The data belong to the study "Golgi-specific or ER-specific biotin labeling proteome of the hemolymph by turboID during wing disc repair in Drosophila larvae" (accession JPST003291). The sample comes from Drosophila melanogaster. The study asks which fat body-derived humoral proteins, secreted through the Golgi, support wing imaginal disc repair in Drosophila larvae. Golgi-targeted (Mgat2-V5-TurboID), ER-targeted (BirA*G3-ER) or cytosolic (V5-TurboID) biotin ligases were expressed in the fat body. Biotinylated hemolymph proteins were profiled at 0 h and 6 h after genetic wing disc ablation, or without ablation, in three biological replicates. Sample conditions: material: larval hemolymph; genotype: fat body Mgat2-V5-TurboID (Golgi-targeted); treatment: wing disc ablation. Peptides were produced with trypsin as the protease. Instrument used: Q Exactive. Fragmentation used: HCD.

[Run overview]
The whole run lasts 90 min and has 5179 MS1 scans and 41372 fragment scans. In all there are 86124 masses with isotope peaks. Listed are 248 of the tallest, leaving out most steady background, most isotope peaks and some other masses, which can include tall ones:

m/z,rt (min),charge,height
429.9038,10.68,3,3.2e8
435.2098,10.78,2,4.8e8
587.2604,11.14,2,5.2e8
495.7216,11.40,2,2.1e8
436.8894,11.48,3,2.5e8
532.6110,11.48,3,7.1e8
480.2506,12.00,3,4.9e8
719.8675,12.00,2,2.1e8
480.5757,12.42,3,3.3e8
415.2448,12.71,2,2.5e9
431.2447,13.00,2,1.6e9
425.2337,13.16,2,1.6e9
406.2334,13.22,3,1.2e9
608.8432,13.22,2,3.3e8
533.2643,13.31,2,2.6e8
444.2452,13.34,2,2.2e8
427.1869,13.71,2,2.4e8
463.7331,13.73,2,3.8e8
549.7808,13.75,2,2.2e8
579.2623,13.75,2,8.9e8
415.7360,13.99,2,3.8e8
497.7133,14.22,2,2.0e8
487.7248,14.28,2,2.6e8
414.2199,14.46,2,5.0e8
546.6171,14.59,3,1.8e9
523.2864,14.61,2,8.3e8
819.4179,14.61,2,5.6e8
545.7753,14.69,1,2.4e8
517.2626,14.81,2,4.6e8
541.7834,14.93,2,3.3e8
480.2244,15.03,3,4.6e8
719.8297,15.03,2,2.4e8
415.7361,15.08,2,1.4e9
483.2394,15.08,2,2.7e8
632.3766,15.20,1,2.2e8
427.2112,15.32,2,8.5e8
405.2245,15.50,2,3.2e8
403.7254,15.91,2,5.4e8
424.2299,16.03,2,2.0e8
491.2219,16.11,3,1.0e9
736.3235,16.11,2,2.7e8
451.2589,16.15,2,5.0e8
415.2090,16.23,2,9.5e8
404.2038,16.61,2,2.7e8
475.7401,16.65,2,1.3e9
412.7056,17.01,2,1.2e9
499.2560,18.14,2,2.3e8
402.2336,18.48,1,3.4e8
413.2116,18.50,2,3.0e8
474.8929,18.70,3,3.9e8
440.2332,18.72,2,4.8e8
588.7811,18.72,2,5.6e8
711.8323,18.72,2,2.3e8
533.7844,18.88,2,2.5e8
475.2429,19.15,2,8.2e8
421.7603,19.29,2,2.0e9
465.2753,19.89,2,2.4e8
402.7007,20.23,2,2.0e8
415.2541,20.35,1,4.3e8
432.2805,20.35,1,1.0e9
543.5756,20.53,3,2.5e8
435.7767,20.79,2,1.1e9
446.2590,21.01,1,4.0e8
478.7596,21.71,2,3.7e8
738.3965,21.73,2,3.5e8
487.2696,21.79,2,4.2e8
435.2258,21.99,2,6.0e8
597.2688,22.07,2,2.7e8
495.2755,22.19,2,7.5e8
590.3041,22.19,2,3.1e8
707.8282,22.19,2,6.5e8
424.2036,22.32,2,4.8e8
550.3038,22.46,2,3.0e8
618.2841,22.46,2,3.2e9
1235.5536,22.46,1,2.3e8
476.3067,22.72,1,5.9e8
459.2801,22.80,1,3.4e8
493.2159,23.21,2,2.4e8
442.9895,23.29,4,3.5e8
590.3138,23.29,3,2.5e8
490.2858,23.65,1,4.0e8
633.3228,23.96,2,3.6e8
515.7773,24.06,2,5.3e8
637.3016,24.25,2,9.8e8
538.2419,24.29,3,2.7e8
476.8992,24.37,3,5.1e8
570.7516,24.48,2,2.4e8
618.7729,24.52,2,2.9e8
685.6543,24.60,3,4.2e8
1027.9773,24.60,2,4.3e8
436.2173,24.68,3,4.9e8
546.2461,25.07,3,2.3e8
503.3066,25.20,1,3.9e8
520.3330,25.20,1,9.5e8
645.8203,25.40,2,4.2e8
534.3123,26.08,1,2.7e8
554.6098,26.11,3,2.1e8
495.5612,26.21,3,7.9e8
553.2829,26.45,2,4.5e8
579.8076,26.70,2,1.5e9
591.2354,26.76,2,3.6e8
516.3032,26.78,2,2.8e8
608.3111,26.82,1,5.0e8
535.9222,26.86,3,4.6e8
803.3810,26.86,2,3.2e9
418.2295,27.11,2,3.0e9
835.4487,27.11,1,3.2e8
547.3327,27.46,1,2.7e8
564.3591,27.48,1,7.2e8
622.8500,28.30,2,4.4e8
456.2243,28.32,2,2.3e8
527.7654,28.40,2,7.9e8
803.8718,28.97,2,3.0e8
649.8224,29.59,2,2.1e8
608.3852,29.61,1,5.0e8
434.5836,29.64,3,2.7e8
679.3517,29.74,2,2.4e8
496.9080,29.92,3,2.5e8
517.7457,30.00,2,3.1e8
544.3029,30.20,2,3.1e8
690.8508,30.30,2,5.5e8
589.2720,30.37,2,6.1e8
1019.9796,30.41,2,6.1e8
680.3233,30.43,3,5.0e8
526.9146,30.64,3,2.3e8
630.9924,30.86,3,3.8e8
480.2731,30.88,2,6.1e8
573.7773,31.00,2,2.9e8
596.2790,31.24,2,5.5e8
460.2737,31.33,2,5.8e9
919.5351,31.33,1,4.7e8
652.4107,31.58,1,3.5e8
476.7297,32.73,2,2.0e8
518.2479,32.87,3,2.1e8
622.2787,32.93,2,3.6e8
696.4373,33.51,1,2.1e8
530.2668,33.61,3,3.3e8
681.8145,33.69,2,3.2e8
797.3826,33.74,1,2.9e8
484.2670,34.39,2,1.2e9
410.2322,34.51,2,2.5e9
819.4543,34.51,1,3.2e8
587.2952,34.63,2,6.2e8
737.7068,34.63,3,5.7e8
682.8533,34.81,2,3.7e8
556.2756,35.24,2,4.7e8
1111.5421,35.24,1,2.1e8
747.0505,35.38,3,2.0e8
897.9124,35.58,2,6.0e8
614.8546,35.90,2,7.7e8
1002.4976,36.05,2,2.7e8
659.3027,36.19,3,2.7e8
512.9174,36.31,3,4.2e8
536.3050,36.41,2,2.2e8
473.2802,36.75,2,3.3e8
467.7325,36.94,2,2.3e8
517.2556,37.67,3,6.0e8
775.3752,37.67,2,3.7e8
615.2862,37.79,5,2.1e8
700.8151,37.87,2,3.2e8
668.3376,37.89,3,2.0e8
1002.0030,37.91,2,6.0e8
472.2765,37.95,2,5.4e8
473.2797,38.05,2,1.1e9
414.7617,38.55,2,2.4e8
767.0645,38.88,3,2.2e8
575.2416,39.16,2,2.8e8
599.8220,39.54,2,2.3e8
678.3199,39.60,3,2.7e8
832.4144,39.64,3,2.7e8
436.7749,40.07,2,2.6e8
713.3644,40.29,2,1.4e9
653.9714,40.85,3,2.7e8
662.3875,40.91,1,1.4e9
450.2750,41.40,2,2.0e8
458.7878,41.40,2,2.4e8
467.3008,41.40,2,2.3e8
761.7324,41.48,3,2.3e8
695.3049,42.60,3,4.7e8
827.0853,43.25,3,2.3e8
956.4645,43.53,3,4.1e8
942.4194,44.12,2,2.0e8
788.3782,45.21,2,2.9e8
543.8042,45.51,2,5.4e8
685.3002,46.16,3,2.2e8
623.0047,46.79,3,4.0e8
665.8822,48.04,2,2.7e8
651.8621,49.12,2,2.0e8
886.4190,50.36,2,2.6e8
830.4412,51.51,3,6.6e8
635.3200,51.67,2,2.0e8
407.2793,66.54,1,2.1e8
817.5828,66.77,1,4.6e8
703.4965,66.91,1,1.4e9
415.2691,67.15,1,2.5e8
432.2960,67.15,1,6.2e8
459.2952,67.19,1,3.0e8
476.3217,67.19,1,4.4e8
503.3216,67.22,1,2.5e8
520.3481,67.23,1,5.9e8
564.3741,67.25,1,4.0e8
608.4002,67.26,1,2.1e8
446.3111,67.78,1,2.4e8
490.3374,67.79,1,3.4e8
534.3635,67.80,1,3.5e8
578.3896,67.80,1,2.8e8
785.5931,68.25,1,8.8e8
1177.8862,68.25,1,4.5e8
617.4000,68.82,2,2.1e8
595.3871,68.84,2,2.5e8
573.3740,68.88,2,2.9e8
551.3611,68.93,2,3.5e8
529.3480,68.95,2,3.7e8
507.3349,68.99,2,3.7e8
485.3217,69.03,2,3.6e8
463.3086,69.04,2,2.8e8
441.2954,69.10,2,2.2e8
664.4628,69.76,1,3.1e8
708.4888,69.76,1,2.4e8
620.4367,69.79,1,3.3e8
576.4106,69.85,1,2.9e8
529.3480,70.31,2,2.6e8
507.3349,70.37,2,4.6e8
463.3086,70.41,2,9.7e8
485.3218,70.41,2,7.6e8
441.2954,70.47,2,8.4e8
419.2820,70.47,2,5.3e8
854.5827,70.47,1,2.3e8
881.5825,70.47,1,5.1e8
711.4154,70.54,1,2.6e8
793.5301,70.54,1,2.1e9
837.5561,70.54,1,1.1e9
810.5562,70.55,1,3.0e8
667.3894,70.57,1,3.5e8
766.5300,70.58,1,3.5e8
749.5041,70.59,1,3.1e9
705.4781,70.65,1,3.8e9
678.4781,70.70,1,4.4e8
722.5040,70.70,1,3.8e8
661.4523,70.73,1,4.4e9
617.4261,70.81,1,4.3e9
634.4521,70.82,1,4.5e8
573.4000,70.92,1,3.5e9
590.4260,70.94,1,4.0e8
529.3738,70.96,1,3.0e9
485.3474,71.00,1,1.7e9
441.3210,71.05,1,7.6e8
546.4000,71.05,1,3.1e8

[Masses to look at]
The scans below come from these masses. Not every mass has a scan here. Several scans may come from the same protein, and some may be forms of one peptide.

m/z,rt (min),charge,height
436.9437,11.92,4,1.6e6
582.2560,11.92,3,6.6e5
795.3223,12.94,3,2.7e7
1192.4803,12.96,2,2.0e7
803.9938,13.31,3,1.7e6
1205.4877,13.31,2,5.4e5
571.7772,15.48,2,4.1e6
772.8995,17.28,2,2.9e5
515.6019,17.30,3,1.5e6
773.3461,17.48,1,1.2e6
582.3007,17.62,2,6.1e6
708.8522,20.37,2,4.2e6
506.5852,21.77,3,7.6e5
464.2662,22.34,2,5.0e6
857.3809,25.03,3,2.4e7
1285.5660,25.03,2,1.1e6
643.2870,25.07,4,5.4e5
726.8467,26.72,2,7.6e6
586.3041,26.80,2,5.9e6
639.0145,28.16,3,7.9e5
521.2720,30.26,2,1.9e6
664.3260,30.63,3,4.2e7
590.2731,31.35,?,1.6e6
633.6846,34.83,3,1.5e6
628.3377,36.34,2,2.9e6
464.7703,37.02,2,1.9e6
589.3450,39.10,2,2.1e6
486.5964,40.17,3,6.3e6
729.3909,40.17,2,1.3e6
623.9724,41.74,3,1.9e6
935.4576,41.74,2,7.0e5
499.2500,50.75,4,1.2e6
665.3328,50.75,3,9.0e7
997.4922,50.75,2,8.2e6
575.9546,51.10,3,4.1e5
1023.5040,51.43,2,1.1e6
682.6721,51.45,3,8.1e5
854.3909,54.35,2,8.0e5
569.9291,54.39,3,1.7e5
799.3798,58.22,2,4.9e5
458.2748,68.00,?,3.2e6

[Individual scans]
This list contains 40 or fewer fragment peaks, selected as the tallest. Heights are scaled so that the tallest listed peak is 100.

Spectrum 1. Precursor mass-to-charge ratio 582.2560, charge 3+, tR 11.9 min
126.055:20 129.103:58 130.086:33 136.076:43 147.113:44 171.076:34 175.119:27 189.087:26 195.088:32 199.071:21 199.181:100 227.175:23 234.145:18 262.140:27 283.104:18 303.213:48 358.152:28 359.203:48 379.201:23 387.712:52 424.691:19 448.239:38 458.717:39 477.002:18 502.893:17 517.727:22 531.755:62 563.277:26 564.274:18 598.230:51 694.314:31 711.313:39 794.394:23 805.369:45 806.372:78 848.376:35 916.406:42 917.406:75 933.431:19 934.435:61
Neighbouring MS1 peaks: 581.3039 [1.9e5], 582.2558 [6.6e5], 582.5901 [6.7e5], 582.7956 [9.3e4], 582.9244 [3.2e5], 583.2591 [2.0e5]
Rank 1: YGHSVDHTHIC[+45.9877]AGSSK - high
From: HDC06756 (HDC06756, Q6IGB2)
Peak labels: 129.103 -> y1-H2O; 130.086 -> y1-NH3; 136.076 -> immonium Y; 147.113 -> y1; 234.145 -> y2; 358.152 -> b3; 424.691 -> y8++; 517.727 -> b9++; 598.230 -> y6; 694.314 -> y13++; 711.313 -> y7; 848.376 -> y8

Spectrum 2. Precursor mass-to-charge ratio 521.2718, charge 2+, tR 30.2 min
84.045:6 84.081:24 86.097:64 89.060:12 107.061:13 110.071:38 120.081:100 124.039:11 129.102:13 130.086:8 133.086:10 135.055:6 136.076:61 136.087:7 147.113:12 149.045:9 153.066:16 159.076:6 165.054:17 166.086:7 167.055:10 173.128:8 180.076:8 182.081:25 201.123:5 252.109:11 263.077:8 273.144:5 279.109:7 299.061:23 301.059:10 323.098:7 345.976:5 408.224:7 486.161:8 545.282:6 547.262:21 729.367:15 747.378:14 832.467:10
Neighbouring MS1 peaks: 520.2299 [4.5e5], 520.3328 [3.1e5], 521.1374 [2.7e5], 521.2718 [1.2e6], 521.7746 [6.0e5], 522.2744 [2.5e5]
Rank 1: RFQDISLY - low
From: GH07914p (BG:DS00941.11, Q961T9), if the peptide is right
Peak labels: 84.045 -> immonium Q-NH3; 86.097 -> immonium L/I; 120.081 -> immonium F; 136.076 -> immonium Y; 173.128 -> IS-CO internal; 182.081 -> y1; 201.123 -> IS internal; 547.262 -> b4; 729.367 -> b6-H2O; 747.378 -> b6

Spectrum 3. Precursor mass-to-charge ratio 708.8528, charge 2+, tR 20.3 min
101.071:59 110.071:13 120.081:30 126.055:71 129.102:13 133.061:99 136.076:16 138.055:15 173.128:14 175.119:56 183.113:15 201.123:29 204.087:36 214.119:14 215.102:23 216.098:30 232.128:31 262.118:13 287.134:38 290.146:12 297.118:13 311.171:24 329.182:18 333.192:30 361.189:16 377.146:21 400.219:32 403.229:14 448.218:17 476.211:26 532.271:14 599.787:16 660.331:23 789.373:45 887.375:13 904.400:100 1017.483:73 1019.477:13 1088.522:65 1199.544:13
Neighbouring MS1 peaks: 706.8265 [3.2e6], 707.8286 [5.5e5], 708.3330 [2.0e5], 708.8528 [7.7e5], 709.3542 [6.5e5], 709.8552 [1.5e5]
Rank 1: LSQAIDEQELDR - very high
From: GH07914p (BG:DS00941.11, Q961T9)
Peak labels: 101.071 -> immonium Q; 173.128 -> a2; 175.119 -> y1; 183.113 -> b2-H2O; 201.123 -> b2; 216.098 -> SQ internal; 287.134 -> SQA internal; 290.146 -> y2; 311.171 -> b3-H2O; 329.182 -> b3; 400.219 -> b4; 403.229 -> y3; 532.271 -> y4; 599.787 -> y10-H2O++; 660.331 -> y5; 789.373 -> y6; 887.375 -> y7-NH3; 904.400 -> y7; 1017.483 -> y8; 1088.522 -> y9; 1199.544 -> y10-NH3

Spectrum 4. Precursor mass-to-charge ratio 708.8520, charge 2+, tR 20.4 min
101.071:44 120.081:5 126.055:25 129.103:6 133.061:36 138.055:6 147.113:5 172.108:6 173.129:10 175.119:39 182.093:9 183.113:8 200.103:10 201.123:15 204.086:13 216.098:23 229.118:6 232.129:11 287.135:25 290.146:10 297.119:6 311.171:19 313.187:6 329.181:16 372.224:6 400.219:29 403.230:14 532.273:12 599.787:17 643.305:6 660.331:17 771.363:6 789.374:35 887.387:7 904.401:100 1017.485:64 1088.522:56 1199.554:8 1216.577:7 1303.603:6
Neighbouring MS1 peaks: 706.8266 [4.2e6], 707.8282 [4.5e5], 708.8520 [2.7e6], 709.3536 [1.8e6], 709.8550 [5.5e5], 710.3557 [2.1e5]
The same precursor as scan 3 and at about the same time. The peaks in common include scan 3's y2, y3, y4, y5, y6, y7, y8 and y9.
Rank 1: LSQAIDEQELDR - very high
From: GH07914p (BG:DS00941.11, Q961T9)
Peak labels: 101.071 -> immonium Q; 172.108 -> QA-CO internal; 173.129 -> a2; 175.119 -> y1; 183.113 -> b2-H2O; 200.103 -> QA internal; 201.123 -> b2; 216.098 -> SQ internal; 229.118 -> ID internal; 287.135 -> SQA internal; 290.146 -> y2; 311.171 -> b3-H2O; 313.187 -> QAI internal; 329.181 -> b3; 372.224 -> a4; 400.219 -> b4; 403.230 -> y3; 532.273 -> y4; 599.787 -> y10-H2O++; 643.305 -> y5-NH3; 660.331 -> y5; 771.363 -> y6-H2O; 789.374 -> y6; 904.401 -> y7; 1017.485 -> y8; 1088.522 -> y9; 1199.554 -> y10-NH3; 1216.577 -> y10; 1303.603 -> y11

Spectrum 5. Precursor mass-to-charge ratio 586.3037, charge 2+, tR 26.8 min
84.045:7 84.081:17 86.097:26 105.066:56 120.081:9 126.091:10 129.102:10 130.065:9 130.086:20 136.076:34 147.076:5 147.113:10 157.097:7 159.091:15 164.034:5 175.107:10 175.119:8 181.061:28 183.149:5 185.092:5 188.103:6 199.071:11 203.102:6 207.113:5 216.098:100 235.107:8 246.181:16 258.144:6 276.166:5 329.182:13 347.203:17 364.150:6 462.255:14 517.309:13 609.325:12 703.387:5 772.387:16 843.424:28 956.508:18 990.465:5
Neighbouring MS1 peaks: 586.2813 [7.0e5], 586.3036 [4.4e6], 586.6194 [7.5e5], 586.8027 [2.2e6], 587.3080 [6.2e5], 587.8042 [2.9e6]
Rank 1: SQIAYFSEVK - very high
From: GH07914p (BG:DS00941.11, Q961T9)
Peak labels: 84.045 -> immonium E-H2O; 84.081 -> immonium K-NH3; 86.097 -> immonium L/I; 120.081 -> immonium F; 129.102 -> y1-H2O; 130.086 -> y1-NH3; 136.076 -> immonium Y; 147.113 -> y1; 188.103 -> a2; 199.071 -> b2-NH3; 207.113 -> AY-CO internal; 216.098 -> b2; 235.107 -> AY internal; 246.181 -> y2; 329.182 -> b3; 364.150 -> FSE internal; 462.255 -> y4; 609.325 -> y5; 772.387 -> y6; 843.424 -> y7; 956.508 -> y8

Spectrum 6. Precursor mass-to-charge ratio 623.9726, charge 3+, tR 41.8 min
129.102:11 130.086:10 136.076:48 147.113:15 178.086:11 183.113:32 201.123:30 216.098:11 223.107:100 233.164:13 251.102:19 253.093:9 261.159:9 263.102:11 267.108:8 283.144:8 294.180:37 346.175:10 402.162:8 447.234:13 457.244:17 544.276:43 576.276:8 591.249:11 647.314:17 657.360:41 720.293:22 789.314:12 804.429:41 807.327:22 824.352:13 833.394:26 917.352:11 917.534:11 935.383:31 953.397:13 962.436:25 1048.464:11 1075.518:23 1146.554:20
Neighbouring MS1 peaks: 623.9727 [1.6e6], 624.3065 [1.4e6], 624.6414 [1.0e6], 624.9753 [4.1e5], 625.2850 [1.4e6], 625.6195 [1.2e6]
Rank 1: EVQDHESQLFLSYFK - very high
From: Gelsolin (Gel, Q07171)
Peak labels: 129.102 -> y1-H2O; 130.086 -> y1-NH3; 136.076 -> immonium Y; 147.113 -> y1; 201.123 -> a2; 216.098 -> SQ internal; 223.107 -> SY-CO internal; 233.164 -> LF-CO internal; 251.102 -> SY internal; 253.093 -> DH internal; 261.159 -> LF internal; 267.108 -> HE internal; 294.180 -> y2; 457.244 -> y3; 544.276 -> y4; 591.249 -> b5-H2O; 657.360 -> y5; 720.293 -> b6-H2O; 804.429 -> y6; 807.327 -> b7-H2O; 935.383 -> b8-H2O; 953.397 -> b8; 1048.464 -> b9-H2O

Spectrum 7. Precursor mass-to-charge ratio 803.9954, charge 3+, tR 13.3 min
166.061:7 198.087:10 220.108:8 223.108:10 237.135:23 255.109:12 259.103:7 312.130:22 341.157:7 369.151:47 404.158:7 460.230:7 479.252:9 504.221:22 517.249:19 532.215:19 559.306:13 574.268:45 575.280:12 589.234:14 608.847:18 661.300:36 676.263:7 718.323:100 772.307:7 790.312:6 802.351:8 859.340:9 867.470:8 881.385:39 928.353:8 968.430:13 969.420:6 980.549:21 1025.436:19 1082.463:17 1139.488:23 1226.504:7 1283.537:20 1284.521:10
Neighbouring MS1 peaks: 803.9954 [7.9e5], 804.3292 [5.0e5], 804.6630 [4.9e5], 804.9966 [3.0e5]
Rank 1: [Delta:H(2)C(2)]-GGGGGGYGSGGSSYGSGGGSYGSGGGGGGGR - high
From: Keratin, type II cytoskeletal 1 (KRT1, P04264, Homo sapiens) (or a close relative), a common contaminant
Peak labels: 198.087 -> b3; 255.109 -> b4; 259.103 -> GSGG internal; 312.130 -> b5; 341.157 -> a6; 369.151 -> b6; 460.230 -> y6; 504.221 -> y13-H2O++; 517.249 -> y7; 532.215 -> b7; 574.268 -> y8; 589.234 -> b8; 661.300 -> y9; 676.263 -> b9; 718.323 -> y10; 772.307 -> b11-H2O; 790.312 -> b11; 859.340 -> b12-H2O; 881.385 -> y11; 968.430 -> y12; 1025.436 -> y13; 1082.463 -> y14; 1139.488 -> y15; 1226.504 -> y16; 1283.537 -> y17

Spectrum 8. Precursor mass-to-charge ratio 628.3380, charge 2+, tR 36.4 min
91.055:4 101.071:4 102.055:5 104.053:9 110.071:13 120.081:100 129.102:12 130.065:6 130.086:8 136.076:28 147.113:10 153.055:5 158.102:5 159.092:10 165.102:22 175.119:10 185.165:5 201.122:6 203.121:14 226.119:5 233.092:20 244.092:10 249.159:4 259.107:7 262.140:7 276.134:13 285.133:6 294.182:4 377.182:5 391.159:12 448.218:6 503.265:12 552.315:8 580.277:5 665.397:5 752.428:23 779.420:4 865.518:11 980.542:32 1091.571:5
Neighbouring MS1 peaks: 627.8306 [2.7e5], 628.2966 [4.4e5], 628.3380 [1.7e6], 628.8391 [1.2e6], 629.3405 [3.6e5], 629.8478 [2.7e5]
Rank 1: FQDISLYITR - very high
From: GH07914p (BG:DS00941.11, Q961T9)
Peak labels: 101.071 -> immonium Q; 120.081 -> immonium F; 136.076 -> immonium Y; 175.119 -> y1; 201.122 -> IS internal; 244.092 -> QD internal; 259.107 -> b2-NH3; 276.134 -> b2; 391.159 -> b3; 552.315 -> y4; 665.397 -> y5; 752.428 -> y6; 865.518 -> y7; 980.542 -> y8; 1091.571 -> y9-NH3

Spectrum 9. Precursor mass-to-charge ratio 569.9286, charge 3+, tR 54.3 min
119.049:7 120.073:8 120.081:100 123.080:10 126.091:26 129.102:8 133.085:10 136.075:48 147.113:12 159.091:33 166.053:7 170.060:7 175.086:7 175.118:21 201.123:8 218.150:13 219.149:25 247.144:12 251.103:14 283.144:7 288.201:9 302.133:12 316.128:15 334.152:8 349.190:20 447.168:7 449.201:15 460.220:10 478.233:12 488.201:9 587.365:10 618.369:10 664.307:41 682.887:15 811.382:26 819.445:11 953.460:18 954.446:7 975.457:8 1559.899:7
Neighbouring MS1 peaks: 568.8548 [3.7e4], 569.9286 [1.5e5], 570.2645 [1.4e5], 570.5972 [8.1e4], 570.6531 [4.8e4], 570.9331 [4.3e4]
Rank 1: FVSDVADYFWEMAK - very high
From: GH07914p (BG:DS00941.11, Q961T9)
Peak labels: 120.081 -> immonium F; 129.102 -> y1-H2O; 136.075 -> immonium Y; 147.113 -> y1; 159.091 -> immonium W; 201.123 -> y2-NH3; 218.150 -> y2; 219.149 -> a2; 247.144 -> b2; 302.133 -> VSD internal; 316.128 -> WE internal; 334.152 -> FW internal; 349.190 -> y3; 447.168 -> WEM internal; 449.201 -> b4; 460.220 -> y4-H2O; 478.233 -> y4; 664.307 -> y5; 811.382 -> y6

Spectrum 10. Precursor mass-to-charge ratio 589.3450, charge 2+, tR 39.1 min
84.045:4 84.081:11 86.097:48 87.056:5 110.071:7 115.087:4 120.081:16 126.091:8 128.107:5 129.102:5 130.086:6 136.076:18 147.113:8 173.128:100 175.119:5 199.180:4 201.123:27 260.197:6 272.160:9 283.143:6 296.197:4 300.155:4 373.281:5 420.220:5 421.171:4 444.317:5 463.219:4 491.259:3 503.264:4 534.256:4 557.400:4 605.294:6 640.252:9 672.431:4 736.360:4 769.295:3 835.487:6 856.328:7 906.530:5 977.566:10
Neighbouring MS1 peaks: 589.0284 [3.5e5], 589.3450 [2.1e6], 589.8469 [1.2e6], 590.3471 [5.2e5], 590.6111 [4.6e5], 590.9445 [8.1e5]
Rank 1: SIAAYDIALLK - very high
From: HDC06756 (HDC06756, Q6IGB2)
Peak labels: 84.081 -> immonium K-NH3; 86.097 -> immonium L/I; 129.102 -> y1-H2O; 130.086 -> y1-NH3; 136.076 -> immonium Y; 147.113 -> y1; 173.128 -> a2; 201.123 -> b2; 260.197 -> y2; 272.160 -> b3; 300.155 -> DIA internal; 373.281 -> y3; 421.171 -> AAYD internal; 444.317 -> y4; 463.219 -> AYDI internal; 557.400 -> y5; 672.431 -> y6; 835.487 -> y7; 906.530 -> y8; 977.566 -> y9

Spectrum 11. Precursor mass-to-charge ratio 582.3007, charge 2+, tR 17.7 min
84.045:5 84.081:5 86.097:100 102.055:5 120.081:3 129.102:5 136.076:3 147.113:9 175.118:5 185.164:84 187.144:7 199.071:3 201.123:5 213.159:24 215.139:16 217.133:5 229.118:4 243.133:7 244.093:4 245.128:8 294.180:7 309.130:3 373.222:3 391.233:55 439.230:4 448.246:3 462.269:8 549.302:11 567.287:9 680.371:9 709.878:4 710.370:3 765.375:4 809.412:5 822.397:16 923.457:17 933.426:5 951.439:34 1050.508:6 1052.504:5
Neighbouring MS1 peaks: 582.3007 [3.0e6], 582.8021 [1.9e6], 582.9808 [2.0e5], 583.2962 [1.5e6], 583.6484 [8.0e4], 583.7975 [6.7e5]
Rank 1: IVEGSESAPFK - very high
From: Gelsolin (Gel, Q07171)
Peak labels: 84.045 -> immonium E-H2O; 84.081 -> immonium K-NH3; 86.097 -> immonium L/I; 102.055 -> immonium E; 120.081 -> immonium F; 129.102 -> y1-H2O; 147.113 -> y1; 185.164 -> a2; 201.123 -> VE-CO internal; 213.159 -> b2; 217.133 -> PF-CO internal; 229.118 -> VE internal; 245.128 -> PF internal; 294.180 -> y2; 373.222 -> y3-H2O; 391.233 -> y3; 462.269 -> y4; 549.302 -> y5; 765.375 -> y7; 822.397 -> y8; 933.426 -> y9-H2O; 951.439 -> y9; 1050.508 -> y10

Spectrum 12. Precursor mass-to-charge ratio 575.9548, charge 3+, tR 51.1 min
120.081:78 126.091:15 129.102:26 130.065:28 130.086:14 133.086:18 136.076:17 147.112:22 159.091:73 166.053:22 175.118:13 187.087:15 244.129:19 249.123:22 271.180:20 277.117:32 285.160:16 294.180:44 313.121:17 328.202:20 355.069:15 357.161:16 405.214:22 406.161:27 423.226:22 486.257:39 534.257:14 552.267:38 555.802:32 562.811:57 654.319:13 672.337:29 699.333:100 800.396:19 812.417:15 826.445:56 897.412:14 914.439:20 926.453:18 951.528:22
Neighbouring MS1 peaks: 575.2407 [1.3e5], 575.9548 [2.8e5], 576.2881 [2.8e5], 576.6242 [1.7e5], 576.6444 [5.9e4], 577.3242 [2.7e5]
Rank 1: KDELWQNIFEEFK - very high
From: GH07914p (BG:DS00941.11, Q961T9)
Peak labels: 120.081 -> immonium F; 129.102 -> y1-H2O; 130.086 -> y1-NH3; 147.112 -> y1; 159.091 -> immonium W; 187.087 -> b3++; 244.129 -> b2; 249.123 -> FE-CO internal; 277.117 -> FE internal; 294.180 -> y2; 405.214 -> y3-H2O; 406.161 -> FEE internal; 423.226 -> y3; 486.257 -> b4; 534.257 -> y4-H2O; 552.267 -> y4; 654.319 -> b5-H2O; 672.337 -> b5; 699.333 -> y5; 800.396 -> b6; 812.417 -> y6; 897.412 -> b7-NH3; 914.439 -> b7; 926.453 -> y7

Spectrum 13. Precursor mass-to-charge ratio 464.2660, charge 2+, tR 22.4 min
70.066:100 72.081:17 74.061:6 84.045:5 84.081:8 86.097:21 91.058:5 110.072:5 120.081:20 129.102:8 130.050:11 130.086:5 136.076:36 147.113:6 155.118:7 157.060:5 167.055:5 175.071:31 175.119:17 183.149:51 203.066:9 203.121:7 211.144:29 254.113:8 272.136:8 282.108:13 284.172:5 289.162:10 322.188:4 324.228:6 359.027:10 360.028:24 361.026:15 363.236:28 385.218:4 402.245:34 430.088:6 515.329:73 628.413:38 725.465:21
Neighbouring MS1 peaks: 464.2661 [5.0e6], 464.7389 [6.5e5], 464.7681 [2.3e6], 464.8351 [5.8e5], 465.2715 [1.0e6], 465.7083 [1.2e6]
Rank 1: DSPLLINR - very high
From: GH07914p (BG:DS00941.11, Q961T9)
Peak labels: 70.066 -> immonium P; 86.097 -> immonium L/I; 175.071 -> a2; 175.119 -> y1; 183.149 -> PL-CO internal; 203.066 -> b2; 211.144 -> PL internal; 272.136 -> y2-NH3; 282.108 -> b3-H2O; 289.162 -> y2; 324.228 -> PLL internal; 363.236 -> y6++; 385.218 -> y3-NH3; 402.245 -> y3; 515.329 -> y4; 628.413 -> y5; 725.465 -> y6

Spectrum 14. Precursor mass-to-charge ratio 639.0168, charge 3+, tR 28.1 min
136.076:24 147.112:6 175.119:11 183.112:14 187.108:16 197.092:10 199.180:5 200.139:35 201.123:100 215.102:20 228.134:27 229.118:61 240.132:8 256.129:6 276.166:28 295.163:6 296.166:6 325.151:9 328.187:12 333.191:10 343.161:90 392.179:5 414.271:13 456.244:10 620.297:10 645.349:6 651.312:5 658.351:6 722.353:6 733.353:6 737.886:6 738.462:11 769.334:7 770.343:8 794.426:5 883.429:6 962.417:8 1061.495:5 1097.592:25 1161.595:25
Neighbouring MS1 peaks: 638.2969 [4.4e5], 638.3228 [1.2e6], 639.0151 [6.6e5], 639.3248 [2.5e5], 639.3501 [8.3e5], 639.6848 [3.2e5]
Rank 1: VDIIGQKPLTQAM[Oxidation]LDTR - very high
From: Gelsolin (Gel, Q07171)
Peak labels: 175.119 -> y1; 187.108 -> a2; 197.092 -> b2-H2O; 215.102 -> b2; 276.166 -> y2; 328.187 -> b3; 645.349 -> y11++; 651.312 -> y5; 658.351 -> y6-CH4SO; 722.353 -> y6; 737.886 -> y13++; 794.426 -> y14++; 1097.592 -> y10-CH4SO; 1161.595 -> y10

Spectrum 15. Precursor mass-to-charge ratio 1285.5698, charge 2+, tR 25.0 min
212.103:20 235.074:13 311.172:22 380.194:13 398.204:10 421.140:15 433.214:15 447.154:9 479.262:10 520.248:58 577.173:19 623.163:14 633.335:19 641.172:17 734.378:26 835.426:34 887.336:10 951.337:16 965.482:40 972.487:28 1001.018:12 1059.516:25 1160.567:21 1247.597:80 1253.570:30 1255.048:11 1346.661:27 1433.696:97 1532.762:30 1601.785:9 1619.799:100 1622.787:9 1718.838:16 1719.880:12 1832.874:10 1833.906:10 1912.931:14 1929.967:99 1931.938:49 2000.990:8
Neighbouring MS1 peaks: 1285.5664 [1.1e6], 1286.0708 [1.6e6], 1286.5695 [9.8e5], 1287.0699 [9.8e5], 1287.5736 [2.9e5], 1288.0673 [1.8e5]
Rank 1: M[+15.9949]SGEC[+45.9877]APNVSVSVSTSHTTISGGGSR - high
From: Keratin, type II cytoskeletal 1 (KRT1, P04264, Homo sapiens) (or a close relative), a common contaminant
Peak labels: 212.103 -> PN internal; 235.074 -> b2; 311.172 -> PNV internal; 398.204 -> PNVS internal; 421.140 -> b4; 433.214 -> y5; 520.248 -> y6; 577.173 -> b6-CH4SO; 623.163 -> b6-H2O; 633.335 -> y7; 641.172 -> b6; 734.378 -> y8; 835.426 -> y9; 887.336 -> b9-CH4SO; 951.337 -> b9; 965.482 -> y20++; 972.487 -> y10; 1059.516 -> y11; 1160.567 -> y12; 1247.597 -> y13; 1253.570 -> precursor-CH4SO++; 1346.661 -> y14; 1433.696 -> y15; 1532.762 -> y16; 1601.785 -> y17-H2O; 1619.799 -> y17; 1912.931 -> y20-NH3; 1929.967 -> y20; 2000.990 -> y21

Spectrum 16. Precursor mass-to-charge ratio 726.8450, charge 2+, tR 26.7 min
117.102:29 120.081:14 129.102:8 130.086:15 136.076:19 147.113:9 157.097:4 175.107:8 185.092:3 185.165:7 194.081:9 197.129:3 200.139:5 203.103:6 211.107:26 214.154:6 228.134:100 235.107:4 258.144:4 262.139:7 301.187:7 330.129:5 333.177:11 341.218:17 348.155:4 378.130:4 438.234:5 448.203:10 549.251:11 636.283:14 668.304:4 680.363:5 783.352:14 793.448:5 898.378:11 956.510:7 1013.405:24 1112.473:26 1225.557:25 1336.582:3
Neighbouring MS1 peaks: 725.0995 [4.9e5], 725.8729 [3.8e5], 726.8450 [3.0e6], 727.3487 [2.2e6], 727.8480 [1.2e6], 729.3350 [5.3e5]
Rank 1: VQIVDDFSTDADK - very high
From: Gelsolin (Gel, Q07171)
Peak labels: 120.081 -> immonium F; 129.102 -> y1-H2O; 130.086 -> y1-NH3; 147.113 -> y1; 200.139 -> a2; 211.107 -> b2-NH3; 228.134 -> b2; 235.107 -> FS internal; 262.139 -> y2; 330.129 -> VDD internal; 333.177 -> y3; 341.218 -> b3; 378.130 -> DDF internal; 448.203 -> y4; 549.251 -> y5; 636.283 -> y6; 668.304 -> y12-H2O++; 783.352 -> y7; 898.378 -> y8; 1013.405 -> y9; 1112.473 -> y10; 1225.557 -> y11; 1336.582 -> y12-NH3

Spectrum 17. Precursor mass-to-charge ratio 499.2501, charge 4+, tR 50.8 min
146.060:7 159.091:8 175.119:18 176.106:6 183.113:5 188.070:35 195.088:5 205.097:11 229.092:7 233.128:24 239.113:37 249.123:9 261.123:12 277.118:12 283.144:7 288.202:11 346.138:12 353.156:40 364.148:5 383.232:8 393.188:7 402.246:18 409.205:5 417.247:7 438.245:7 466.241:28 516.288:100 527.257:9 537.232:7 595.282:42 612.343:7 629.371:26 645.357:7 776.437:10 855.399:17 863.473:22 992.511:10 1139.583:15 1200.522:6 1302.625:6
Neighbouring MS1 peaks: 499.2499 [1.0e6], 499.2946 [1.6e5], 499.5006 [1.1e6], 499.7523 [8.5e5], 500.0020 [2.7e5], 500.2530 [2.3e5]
Rank 1: THNLEPYFESFINNLR - very high
From: Keratin, type II cytoskeletal 1 (KRT1, P04264, Homo sapiens) (or a close relative), a common contaminant
Peak labels: 175.119 -> y1; 229.092 -> NN internal; 233.128 -> PY-CO internal; 239.113 -> b2; 249.123 -> FE-CO internal; 261.123 -> PY internal; 277.118 -> FE internal; 288.202 -> y2; 346.138 -> FES-H2O internal; 353.156 -> b3; 364.148 -> FES internal; 402.246 -> y3; 438.245 -> a4; 466.241 -> b4; 516.288 -> y4; 537.232 -> EPYF internal; 595.282 -> b5; 612.343 -> y5-NH3; 629.371 -> y5; 776.437 -> y6; 855.399 -> b7; 863.473 -> y7; 992.511 -> y8; 1139.583 -> y9; 1200.522 -> b10-H2O

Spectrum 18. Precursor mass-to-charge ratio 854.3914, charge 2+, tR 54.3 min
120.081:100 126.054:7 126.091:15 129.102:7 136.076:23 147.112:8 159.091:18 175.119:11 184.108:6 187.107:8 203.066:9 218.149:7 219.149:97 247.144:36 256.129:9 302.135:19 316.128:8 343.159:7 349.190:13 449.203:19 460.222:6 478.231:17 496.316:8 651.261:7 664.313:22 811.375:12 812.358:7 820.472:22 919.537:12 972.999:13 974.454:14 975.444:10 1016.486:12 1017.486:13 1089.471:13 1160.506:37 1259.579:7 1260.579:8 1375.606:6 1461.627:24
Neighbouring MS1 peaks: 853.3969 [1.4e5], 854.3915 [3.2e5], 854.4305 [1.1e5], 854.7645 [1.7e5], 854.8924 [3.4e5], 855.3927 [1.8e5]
Same neutral mass as scan 9, in a different charge state and at about the same time. Shared peaks include that scan's b2, b4, y1, y2, y3, y4, y5 and y6.
Rank 1: FVSDVADYFWEMAK - very high
From: GH07914p (BG:DS00941.11, Q961T9)
Peak labels: 120.081 -> immonium F; 129.102 -> y1-H2O; 136.076 -> immonium Y; 147.112 -> y1; 159.091 -> immonium W; 187.107 -> VS internal; 203.066 -> SD internal; 218.149 -> y2; 219.149 -> a2; 247.144 -> b2; 302.135 -> VSD internal; 316.128 -> WE internal; 349.190 -> y3; 449.203 -> b4; 460.222 -> y4-H2O; 478.231 -> y4; 664.313 -> y5; 811.375 -> y6; 974.454 -> y7; 1089.471 -> y8; 1160.506 -> y9; 1259.579 -> y10; 1260.579 -> y10 M+1; 1461.627 -> y12

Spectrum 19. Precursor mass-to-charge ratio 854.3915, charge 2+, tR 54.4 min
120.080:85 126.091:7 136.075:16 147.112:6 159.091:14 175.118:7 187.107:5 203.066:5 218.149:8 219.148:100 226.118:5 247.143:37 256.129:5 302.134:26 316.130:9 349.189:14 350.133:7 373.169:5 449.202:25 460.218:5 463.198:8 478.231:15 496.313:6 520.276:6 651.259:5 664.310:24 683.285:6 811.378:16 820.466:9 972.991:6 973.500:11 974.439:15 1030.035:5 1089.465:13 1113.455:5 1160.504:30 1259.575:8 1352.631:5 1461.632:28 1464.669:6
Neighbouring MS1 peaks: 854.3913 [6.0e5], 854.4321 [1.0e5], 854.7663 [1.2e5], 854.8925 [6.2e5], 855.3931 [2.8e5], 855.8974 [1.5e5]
The same precursor as scan 18 and at about the same time. Recurring here: scan 18's y4, y5, y6, y7, y8, y9, y10 and y12.
Rank 1: FVSDVADYFWEMAK - very high
From: GH07914p (BG:DS00941.11, Q961T9)
Peak labels: 120.080 -> immonium F; 136.075 -> immonium Y; 147.112 -> y1; 159.091 -> immonium W; 187.107 -> VS internal; 203.066 -> SD internal; 218.149 -> y2; 219.148 -> a2; 247.143 -> b2; 302.134 -> VSD internal; 316.130 -> WE internal; 349.189 -> y3; 350.133 -> ADY internal; 373.169 -> SDVA internal; 449.202 -> b4; 460.218 -> y4-H2O; 463.198 -> FWE internal; 478.231 -> y4; 664.310 -> y5; 811.378 -> y6; 974.439 -> y7; 1089.465 -> y8; 1160.504 -> y9; 1259.575 -> y10; 1461.632 -> y12

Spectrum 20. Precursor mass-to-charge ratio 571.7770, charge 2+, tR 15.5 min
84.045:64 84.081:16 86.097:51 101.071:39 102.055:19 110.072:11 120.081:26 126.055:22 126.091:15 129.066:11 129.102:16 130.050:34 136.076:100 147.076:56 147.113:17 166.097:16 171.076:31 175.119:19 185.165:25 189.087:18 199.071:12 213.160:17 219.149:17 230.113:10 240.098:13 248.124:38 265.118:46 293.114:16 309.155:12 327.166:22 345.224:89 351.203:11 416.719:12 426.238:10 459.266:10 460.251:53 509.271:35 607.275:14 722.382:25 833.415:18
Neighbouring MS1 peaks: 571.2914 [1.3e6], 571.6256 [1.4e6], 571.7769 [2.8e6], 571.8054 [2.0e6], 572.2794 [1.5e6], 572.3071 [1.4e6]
Rank 1: YEQGGVGTGFK - very high
From: Gelsolin (Gel, Q07171)
Peak labels: 84.045 -> immonium E-H2O; 84.081 -> immonium K-NH3; 101.071 -> immonium Q; 102.055 -> immonium E; 120.081 -> immonium F; 129.102 -> y1-H2O; 136.076 -> immonium Y; 147.113 -> y1; 265.118 -> a2; 293.114 -> b2; 351.203 -> y3; 416.719 -> y9-H2O++; 509.271 -> y5; 722.382 -> y8; 833.415 -> y9-NH3

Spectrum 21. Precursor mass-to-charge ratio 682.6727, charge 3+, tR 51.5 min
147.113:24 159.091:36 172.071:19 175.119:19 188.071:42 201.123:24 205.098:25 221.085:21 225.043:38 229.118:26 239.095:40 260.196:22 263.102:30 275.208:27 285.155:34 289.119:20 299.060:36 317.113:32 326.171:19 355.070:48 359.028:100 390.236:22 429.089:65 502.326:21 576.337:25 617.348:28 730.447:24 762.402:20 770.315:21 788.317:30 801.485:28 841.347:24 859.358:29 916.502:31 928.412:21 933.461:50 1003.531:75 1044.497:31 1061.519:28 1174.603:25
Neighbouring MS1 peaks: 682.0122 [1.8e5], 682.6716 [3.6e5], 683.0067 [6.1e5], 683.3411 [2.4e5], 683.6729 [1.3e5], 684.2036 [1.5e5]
Rank 1: QEWTDGAAALSDALDLEIK - very high
From: Ferritin heavy chain (Fer1HCH, Q7KRU8)
Peak labels: 147.113 -> y1; 159.091 -> immonium W; 260.196 -> y2; 502.326 -> y4; 617.348 -> y5; 730.447 -> y6; 770.315 -> b7-H2O; 788.317 -> b7; 801.485 -> y7; 841.347 -> b8-H2O; 859.358 -> b8; 916.502 -> y8; 1003.531 -> y9

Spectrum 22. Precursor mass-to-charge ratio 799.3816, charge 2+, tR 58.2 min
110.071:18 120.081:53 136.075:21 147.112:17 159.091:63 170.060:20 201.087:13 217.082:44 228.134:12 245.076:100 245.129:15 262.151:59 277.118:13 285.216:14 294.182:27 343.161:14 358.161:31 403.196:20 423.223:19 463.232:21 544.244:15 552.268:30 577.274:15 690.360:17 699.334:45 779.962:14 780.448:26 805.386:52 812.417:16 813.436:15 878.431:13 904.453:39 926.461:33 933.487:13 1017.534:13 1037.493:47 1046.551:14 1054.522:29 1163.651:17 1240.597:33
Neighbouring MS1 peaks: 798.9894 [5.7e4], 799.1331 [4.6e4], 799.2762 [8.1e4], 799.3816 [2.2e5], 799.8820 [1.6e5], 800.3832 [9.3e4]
Compared with scan 12, the neutral mass is about 128.09 Da lighter. The peaks in common include that scan's y1, y2, y3, y4, y5, y6 and y7. Shifted by that mass: that scan's b4 to 358.161 (b3 here), b5 to 544.244 (b4 here).
Rank 1: DELWQNIFEEFK - very high
From: GH07914p (BG:DS00941.11, Q961T9)
Peak labels: 120.081 -> immonium F; 147.112 -> y1; 159.091 -> immonium W; 217.082 -> a2; 228.134 -> NI internal; 245.076 -> b2; 277.118 -> FE internal; 294.182 -> y2; 358.161 -> b3; 423.223 -> y3; 544.244 -> b4; 552.268 -> y4; 699.334 -> y5; 812.417 -> y6; 926.461 -> y7; 1037.493 -> y8-NH3; 1054.522 -> y8; 1240.597 -> y9

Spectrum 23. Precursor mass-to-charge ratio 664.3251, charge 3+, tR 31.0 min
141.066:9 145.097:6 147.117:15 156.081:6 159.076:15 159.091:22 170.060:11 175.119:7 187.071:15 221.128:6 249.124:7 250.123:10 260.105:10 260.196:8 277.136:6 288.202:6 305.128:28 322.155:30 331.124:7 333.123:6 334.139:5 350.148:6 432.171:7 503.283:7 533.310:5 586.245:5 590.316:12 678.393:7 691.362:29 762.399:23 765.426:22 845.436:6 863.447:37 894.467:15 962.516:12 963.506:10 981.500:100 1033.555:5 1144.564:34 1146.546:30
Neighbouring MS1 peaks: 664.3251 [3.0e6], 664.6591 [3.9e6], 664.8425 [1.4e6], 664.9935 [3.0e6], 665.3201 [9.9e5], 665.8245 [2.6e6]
Rank 1: GEFTGTYTTAVTATSNEIK - moderate
Peak labels: 159.076 -> a2; 187.071 -> b2; 260.196 -> y2; 331.124 -> SNE internal; 334.139 -> b3; 432.171 -> TSNE internal; 503.283 -> y4; 590.316 -> y5; 691.362 -> y6; 762.399 -> y7; 845.436 -> y8-H2O; 863.447 -> y8; 962.516 -> y9; 1033.555 -> y10

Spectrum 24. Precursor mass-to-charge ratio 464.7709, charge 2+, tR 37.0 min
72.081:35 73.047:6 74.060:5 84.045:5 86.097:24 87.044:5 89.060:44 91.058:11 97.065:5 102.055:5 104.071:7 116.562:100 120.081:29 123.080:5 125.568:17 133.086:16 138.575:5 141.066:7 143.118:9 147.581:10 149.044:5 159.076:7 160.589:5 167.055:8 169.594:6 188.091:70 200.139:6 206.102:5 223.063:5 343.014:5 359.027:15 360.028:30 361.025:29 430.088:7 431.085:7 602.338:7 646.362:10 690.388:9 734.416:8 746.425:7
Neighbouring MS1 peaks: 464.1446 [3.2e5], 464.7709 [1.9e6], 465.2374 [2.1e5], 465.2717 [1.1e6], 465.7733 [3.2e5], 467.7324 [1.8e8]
Rank 1: not identified

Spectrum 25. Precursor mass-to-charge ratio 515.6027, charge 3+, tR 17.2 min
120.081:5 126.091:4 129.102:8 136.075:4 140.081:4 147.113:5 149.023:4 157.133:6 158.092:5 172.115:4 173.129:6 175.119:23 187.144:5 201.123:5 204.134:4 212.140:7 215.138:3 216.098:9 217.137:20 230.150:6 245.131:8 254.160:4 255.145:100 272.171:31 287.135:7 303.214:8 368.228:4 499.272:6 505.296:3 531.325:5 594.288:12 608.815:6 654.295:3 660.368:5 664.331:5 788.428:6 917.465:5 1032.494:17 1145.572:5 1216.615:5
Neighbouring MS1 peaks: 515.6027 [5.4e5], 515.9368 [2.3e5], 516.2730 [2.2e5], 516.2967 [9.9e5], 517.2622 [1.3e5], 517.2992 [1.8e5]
Compared with scan 3, this peptide measures about 128.10 Da heavier. The peaks in common include that scan's b2. Shifted by that mass: scan 3's y1 to 303.214 (y2 here), y3 to 531.325 (y4 here), y4 to 660.368 (y5 here), y5 to 788.428 (y6 here), y6 to 917.465 (y7 here).
Rank 1: LSQAIDEQELDRK - very high
From: GH07914p (BG:DS00941.11, Q961T9)
Peak labels: 129.102 -> y1-H2O; 147.113 -> y1; 173.129 -> a2; 201.123 -> b2; 287.135 -> SQA internal; 303.214 -> y2; 531.325 -> y4; 608.815 -> y10++; 660.368 -> y5; 664.331 -> y11-NH3++; 788.428 -> y6; 917.465 -> y7; 1032.494 -> y8; 1145.572 -> y9; 1216.615 -> y10

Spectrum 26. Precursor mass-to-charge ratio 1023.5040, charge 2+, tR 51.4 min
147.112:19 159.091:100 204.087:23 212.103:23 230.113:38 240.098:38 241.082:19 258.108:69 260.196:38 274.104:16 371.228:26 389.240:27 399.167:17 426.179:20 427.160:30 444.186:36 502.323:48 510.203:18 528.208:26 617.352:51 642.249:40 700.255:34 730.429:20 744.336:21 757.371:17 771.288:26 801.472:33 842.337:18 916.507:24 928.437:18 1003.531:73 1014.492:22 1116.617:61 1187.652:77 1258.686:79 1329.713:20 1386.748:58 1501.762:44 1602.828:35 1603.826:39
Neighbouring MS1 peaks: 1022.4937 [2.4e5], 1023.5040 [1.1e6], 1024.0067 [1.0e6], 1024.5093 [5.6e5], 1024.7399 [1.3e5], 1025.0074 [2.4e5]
The same neutral mass as scan 21, at another charge and at about the same time. Recurring here: that scan's y1, y2, y4, y5, y7, y8 and y9.
Rank 1: QEWTDGAAALSDALDLEIK - very high
From: Ferritin heavy chain (Fer1HCH, Q7KRU8)
Peak labels: 147.112 -> y1; 159.091 -> immonium W; 230.113 -> a2; 240.098 -> b2-H2O; 241.082 -> b2-NH3; 258.108 -> b2; 260.196 -> y2; 274.104 -> TDG internal; 371.228 -> y3-H2O; 389.240 -> y3; 426.179 -> b3-H2O; 427.160 -> b3-NH3; 444.186 -> b3; 502.323 -> y4; 528.208 -> b4-NH3; 617.352 -> y5; 642.249 -> b5-H2O; 700.255 -> b6-NH3; 730.429 -> y6; 771.288 -> b7-NH3; 801.472 -> y7; 842.337 -> b8-NH3; 916.507 -> y8; 1003.531 -> y9; 1014.492 -> precursor-H2O++; 1116.617 -> y10; 1187.652 -> y11; 1258.686 -> y12; 1329.713 -> y13; 1386.748 -> y14; 1501.762 -> y15; 1602.828 -> y16; 1603.826 -> y16 M+1

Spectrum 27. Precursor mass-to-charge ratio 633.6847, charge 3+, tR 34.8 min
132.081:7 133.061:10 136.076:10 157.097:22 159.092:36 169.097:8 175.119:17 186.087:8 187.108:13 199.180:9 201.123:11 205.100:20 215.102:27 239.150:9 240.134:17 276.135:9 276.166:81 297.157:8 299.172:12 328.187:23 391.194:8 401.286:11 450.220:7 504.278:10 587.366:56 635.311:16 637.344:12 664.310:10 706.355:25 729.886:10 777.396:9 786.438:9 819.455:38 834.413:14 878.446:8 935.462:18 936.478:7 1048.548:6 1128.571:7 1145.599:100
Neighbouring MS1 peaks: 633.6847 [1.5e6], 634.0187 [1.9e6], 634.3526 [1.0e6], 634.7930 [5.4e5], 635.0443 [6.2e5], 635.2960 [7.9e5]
Compared with scan 14, this peptide measures about 16.00 Da lighter. Recurring here: that scan's b2, b3, y1 and y2. Shifted by that mass, divided by the ion's charge: scan 14's y5 to 635.311, y6 to 706.355, y10 to 1145.599, y11++ to 637.344, y13++ to 729.886.
Rank 1: VDIIGQKPLTQAMLDTR - very high
From: Gelsolin (Gel, Q07171)
Peak labels: 175.119 -> y1; 186.087 -> GQ internal; 187.108 -> a2; 215.102 -> b2; 276.166 -> y2; 299.172 -> IGQ internal; 328.187 -> b3; 391.194 -> y3; 504.278 -> y4; 635.311 -> y5; 637.344 -> y11++; 706.355 -> y6; 729.886 -> y13++; 786.438 -> y14++; 834.413 -> y7; 935.462 -> y8; 1048.548 -> y9; 1128.571 -> y10-NH3; 1145.599 -> y10

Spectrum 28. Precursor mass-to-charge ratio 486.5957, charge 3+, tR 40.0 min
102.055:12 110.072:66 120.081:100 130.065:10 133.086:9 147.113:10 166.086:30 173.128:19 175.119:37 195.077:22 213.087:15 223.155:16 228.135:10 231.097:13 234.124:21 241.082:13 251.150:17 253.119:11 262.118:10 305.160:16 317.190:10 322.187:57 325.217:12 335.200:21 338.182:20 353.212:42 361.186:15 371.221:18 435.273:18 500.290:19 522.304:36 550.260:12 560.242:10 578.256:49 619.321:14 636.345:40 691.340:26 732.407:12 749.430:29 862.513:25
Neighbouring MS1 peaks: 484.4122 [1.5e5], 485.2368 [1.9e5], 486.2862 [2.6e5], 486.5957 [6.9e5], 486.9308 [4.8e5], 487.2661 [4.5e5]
Rank 1: EETVHLLNSLFR - very high
From: GH07914p (BG:DS00941.11, Q961T9)
Peak labels: 102.055 -> a1; 110.072 -> immonium H; 120.081 -> immonium F; 175.119 -> y1; 223.155 -> HL-CO internal; 228.135 -> LN internal; 231.097 -> a2; 241.082 -> b2-H2O; 251.150 -> HL internal; 305.160 -> y2-NH3; 322.187 -> y2; 338.182 -> TVH internal; 435.273 -> y3; 500.290 -> y8++; 522.304 -> y4; 578.256 -> b5-H2O; 619.321 -> y5-NH3; 636.345 -> y5; 691.340 -> b6-H2O; 732.407 -> y6-NH3; 749.430 -> y6; 862.513 -> y7

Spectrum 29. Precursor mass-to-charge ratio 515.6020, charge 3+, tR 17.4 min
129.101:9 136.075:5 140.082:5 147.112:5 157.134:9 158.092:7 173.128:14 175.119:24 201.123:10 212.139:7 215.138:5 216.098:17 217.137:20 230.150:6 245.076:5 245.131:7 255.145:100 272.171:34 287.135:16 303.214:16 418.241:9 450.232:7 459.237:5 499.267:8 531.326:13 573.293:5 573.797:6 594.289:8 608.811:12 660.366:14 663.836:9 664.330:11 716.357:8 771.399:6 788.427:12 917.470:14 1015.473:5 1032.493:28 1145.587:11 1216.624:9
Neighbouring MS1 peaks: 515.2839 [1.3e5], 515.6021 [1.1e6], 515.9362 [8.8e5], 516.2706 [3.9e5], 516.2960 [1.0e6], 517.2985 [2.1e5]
The same precursor as scan 25 and at about the same time. Recurring here: that scan's y4, y5, y6, y7, y8, y9, y10 and y10++.
Rank 1: LSQAIDEQELDRK - very high
From: GH07914p (BG:DS00941.11, Q961T9)
Peak labels: 129.101 -> y1-H2O; 147.112 -> y1; 173.128 -> a2; 201.123 -> b2; 216.098 -> SQ internal; 245.076 -> DE internal; 287.135 -> SQA internal; 303.214 -> y2; 418.241 -> y3; 450.232 -> y7-H2O++; 459.237 -> y7++; 531.326 -> y4; 573.293 -> y9++; 573.797 -> y9++ M+1; 608.811 -> y10++; 660.366 -> y5; 663.836 -> y11-H2O++; 664.330 -> y11-NH3++; 716.357 -> y12++; 771.399 -> y6-NH3; 788.427 -> y6; 917.470 -> y7; 1015.473 -> y8-NH3; 1032.493 -> y8; 1145.587 -> y9; 1216.624 -> y10

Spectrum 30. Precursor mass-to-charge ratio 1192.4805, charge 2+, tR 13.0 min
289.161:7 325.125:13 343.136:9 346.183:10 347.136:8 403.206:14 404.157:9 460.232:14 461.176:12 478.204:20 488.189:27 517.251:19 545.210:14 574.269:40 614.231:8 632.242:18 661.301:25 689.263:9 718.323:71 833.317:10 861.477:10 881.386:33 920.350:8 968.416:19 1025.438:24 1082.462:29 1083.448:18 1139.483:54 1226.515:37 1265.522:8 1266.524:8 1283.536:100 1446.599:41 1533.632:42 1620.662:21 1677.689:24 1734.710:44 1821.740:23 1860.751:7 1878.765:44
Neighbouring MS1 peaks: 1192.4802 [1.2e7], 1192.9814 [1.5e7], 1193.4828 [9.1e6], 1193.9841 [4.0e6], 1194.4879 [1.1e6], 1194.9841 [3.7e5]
Relative to scan 7, this peptide measures about 26.02 Da lighter. Recurring here: that scan's y10, y11, y12, y13, y14, y15, y16 and y17. Shifted by that mass: that scan's b6 to 343.136.
Rank 1: GGGGGGYGSGGSSYGSGGGSYGSGGGGGGGR - very high
From: Keratin, type II cytoskeletal 1 (KRT1, P04264, Homo sapiens) (or a close relative), a common contaminant
Peak labels: 289.161 -> y3; 325.125 -> b6-H2O; 343.136 -> b6; 346.183 -> y4; 403.206 -> y5; 488.189 -> b7-H2O; 517.251 -> y7; 545.210 -> b8-H2O; 574.269 -> y8; 632.242 -> b9-H2O; 661.301 -> y9; 689.263 -> b10-H2O; 718.323 -> y10; 833.317 -> b12-H2O; 881.386 -> y11; 920.350 -> b13-H2O; 968.416 -> y12; 1025.438 -> y13; 1082.462 -> y14; 1139.483 -> y15; 1226.515 -> y16; 1265.522 -> y17-H2O; 1266.524 -> y17-H2O M+1; 1283.536 -> y17; 1446.599 -> y18; 1533.632 -> y19; 1620.662 -> y20; 1677.689 -> y21; 1734.710 -> y22; 1821.740 -> y23; 1860.751 -> y24-H2O; 1878.765 -> y24

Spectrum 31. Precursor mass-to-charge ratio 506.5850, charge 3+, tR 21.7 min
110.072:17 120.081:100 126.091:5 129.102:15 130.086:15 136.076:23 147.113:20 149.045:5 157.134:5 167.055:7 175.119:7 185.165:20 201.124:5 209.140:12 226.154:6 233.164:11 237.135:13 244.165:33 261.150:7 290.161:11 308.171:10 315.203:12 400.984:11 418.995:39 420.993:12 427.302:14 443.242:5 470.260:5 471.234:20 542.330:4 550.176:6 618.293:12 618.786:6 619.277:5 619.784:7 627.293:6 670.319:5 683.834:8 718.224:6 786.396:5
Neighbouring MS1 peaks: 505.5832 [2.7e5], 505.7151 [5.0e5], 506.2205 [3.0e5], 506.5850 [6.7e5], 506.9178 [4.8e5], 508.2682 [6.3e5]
Rank 1: HVAYFNDENIAPK - very high
From: MIP26751p (E0R971)
Peak labels: 110.072 -> immonium H; 120.081 -> immonium F; 129.102 -> y1-H2O; 130.086 -> y1-NH3; 136.076 -> immonium Y; 147.113 -> y1; 209.140 -> a2; 226.154 -> y2-H2O; 237.135 -> b2; 244.165 -> y2; 290.161 -> b3-H2O; 308.171 -> b3; 315.203 -> y3; 443.242 -> a4; 471.234 -> b4; 542.330 -> y5; 786.396 -> y7

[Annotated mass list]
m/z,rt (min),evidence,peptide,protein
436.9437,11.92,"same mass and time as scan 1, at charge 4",YGHSVDHTHIC[+45.9877]AGSSK,HDC06756 (Q6IGB2)
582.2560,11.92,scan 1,YGHSVDHTHIC[+45.9877]AGSSK,HDC06756 (Q6IGB2)
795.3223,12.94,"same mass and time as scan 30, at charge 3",GGGGGGYGSGGSSYGSGGGSYGSGGGGGGGR,"KRT1 of Homo sapiens (or a close relative), a contaminant"
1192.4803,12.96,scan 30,GGGGGGYGSGGSSYGSGGGSYGSGGGGGGGR,"KRT1 of Homo sapiens (or a close relative), a contaminant"
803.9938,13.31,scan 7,[Delta:H(2)C(2)]-GGGGGGYGSGGSSYGSGGGSYGSGGGGGGGR,"KRT1 of Homo sapiens (or a close relative), a contaminant"
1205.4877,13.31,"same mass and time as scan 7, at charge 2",[Delta:H(2)C(2)]-GGGGGGYGSGGSSYGSGGGSYGSGGGGGGGR,"KRT1 of Homo sapiens (or a close relative), a contaminant"
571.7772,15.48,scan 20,YEQGGVGTGFK,Gel
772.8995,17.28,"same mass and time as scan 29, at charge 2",LSQAIDEQELDRK,GH07914p (Q961T9)
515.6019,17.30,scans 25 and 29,LSQAIDEQELDRK,GH07914p (Q961T9)
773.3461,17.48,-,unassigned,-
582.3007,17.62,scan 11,IVEGSESAPFK,Gel
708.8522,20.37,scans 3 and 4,LSQAIDEQELDR,GH07914p (Q961T9)
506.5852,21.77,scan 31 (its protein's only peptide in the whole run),HVAYFNDENIAPK,MIP26751p (E0R971) (rests on one peptide)
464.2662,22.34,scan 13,DSPLLINR,GH07914p (Q961T9)
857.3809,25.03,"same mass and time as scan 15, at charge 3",M[+15.9949]SGEC[+45.9877]APNVSVSVSTSHTTISGGGSR,"KRT1 of Homo sapiens (or a close relative), a contaminant"
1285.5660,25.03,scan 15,M[+15.9949]SGEC[+45.9877]APNVSVSVSTSHTTISGGGSR,"KRT1 of Homo sapiens (or a close relative), a contaminant"
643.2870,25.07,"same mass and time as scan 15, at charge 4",M[+15.9949]SGEC[+45.9877]APNVSVSVSTSHTTISGGGSR,"KRT1 of Homo sapiens (or a close relative), a contaminant"
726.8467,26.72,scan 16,VQIVDDFSTDADK,Gel
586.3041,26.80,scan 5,SQIAYFSEVK,GH07914p (Q961T9)
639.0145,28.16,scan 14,VDIIGQKPLTQAM[Oxidation]LDTR,Gel
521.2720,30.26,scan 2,RFQDISLY (uncertain),"GH07914p (Q961T9), if the peptide is right"
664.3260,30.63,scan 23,GEFTGTYTTAVTATSNEIK (uncertain),-
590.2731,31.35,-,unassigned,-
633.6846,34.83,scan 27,VDIIGQKPLTQAMLDTR,Gel
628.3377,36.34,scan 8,FQDISLYITR,GH07914p (Q961T9)
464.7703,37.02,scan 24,unassigned,-
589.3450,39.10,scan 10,SIAAYDIALLK,HDC06756 (Q6IGB2)
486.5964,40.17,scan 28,EETVHLLNSLFR,GH07914p (Q961T9)
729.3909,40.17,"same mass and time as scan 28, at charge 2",EETVHLLNSLFR,GH07914p (Q961T9)
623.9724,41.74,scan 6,EVQDHESQLFLSYFK,Gel
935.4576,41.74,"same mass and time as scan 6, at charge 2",EVQDHESQLFLSYFK,Gel
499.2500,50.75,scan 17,THNLEPYFESFINNLR,"KRT1 of Homo sapiens (or a close relative), a contaminant"
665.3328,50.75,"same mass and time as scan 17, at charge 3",THNLEPYFESFINNLR,"KRT1 of Homo sapiens (or a close relative), a contaminant"
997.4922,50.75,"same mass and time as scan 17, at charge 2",THNLEPYFESFINNLR,"KRT1 of Homo sapiens (or a close relative), a contaminant"
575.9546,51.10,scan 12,KDELWQNIFEEFK,GH07914p (Q961T9)
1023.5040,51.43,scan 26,QEWTDGAAALSDALDLEIK,Fer1HCH
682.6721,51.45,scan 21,QEWTDGAAALSDALDLEIK,Fer1HCH
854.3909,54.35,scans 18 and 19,FVSDVADYFWEMAK,GH07914p (Q961T9)
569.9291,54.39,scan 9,FVSDVADYFWEMAK,GH07914p (Q961T9)
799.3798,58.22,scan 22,DELWQNIFEEFK,GH07914p (Q961T9)
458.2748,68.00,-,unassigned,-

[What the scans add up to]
- Scans 1 and 10: 2 peptides of HDC06756 (HDC06756, Q6IGB2). These scans cover residues 313-323 and 392-407 of its 472 residues.
- Scans 3, 4, 5, 8, 9, 12, 13, 18, 19, 22, 25, 28 and 29: 9 peptides of GH07914p (BG:DS00941.11, Q961T9). These scans cover residues 42-63, 73-115 and 142-155 of its 170 residues. Scan 2 may belong here too.
- Scans 6, 11, 14, 16, 20 and 27: 5 peptides of Gelsolin (Gel, Q07171). These scans cover residues 153-167, 172-182, 263-275, 324-340 and 389-399 of its 798 residues.
- Scans 7, 15, 17 and 30: 3 peptides of Keratin, type II cytoskeletal 1 (KRT1, P04264, Homo sapiens), a common contaminant. These scans cover residues 224-239 and 493-549 of its 644 residues.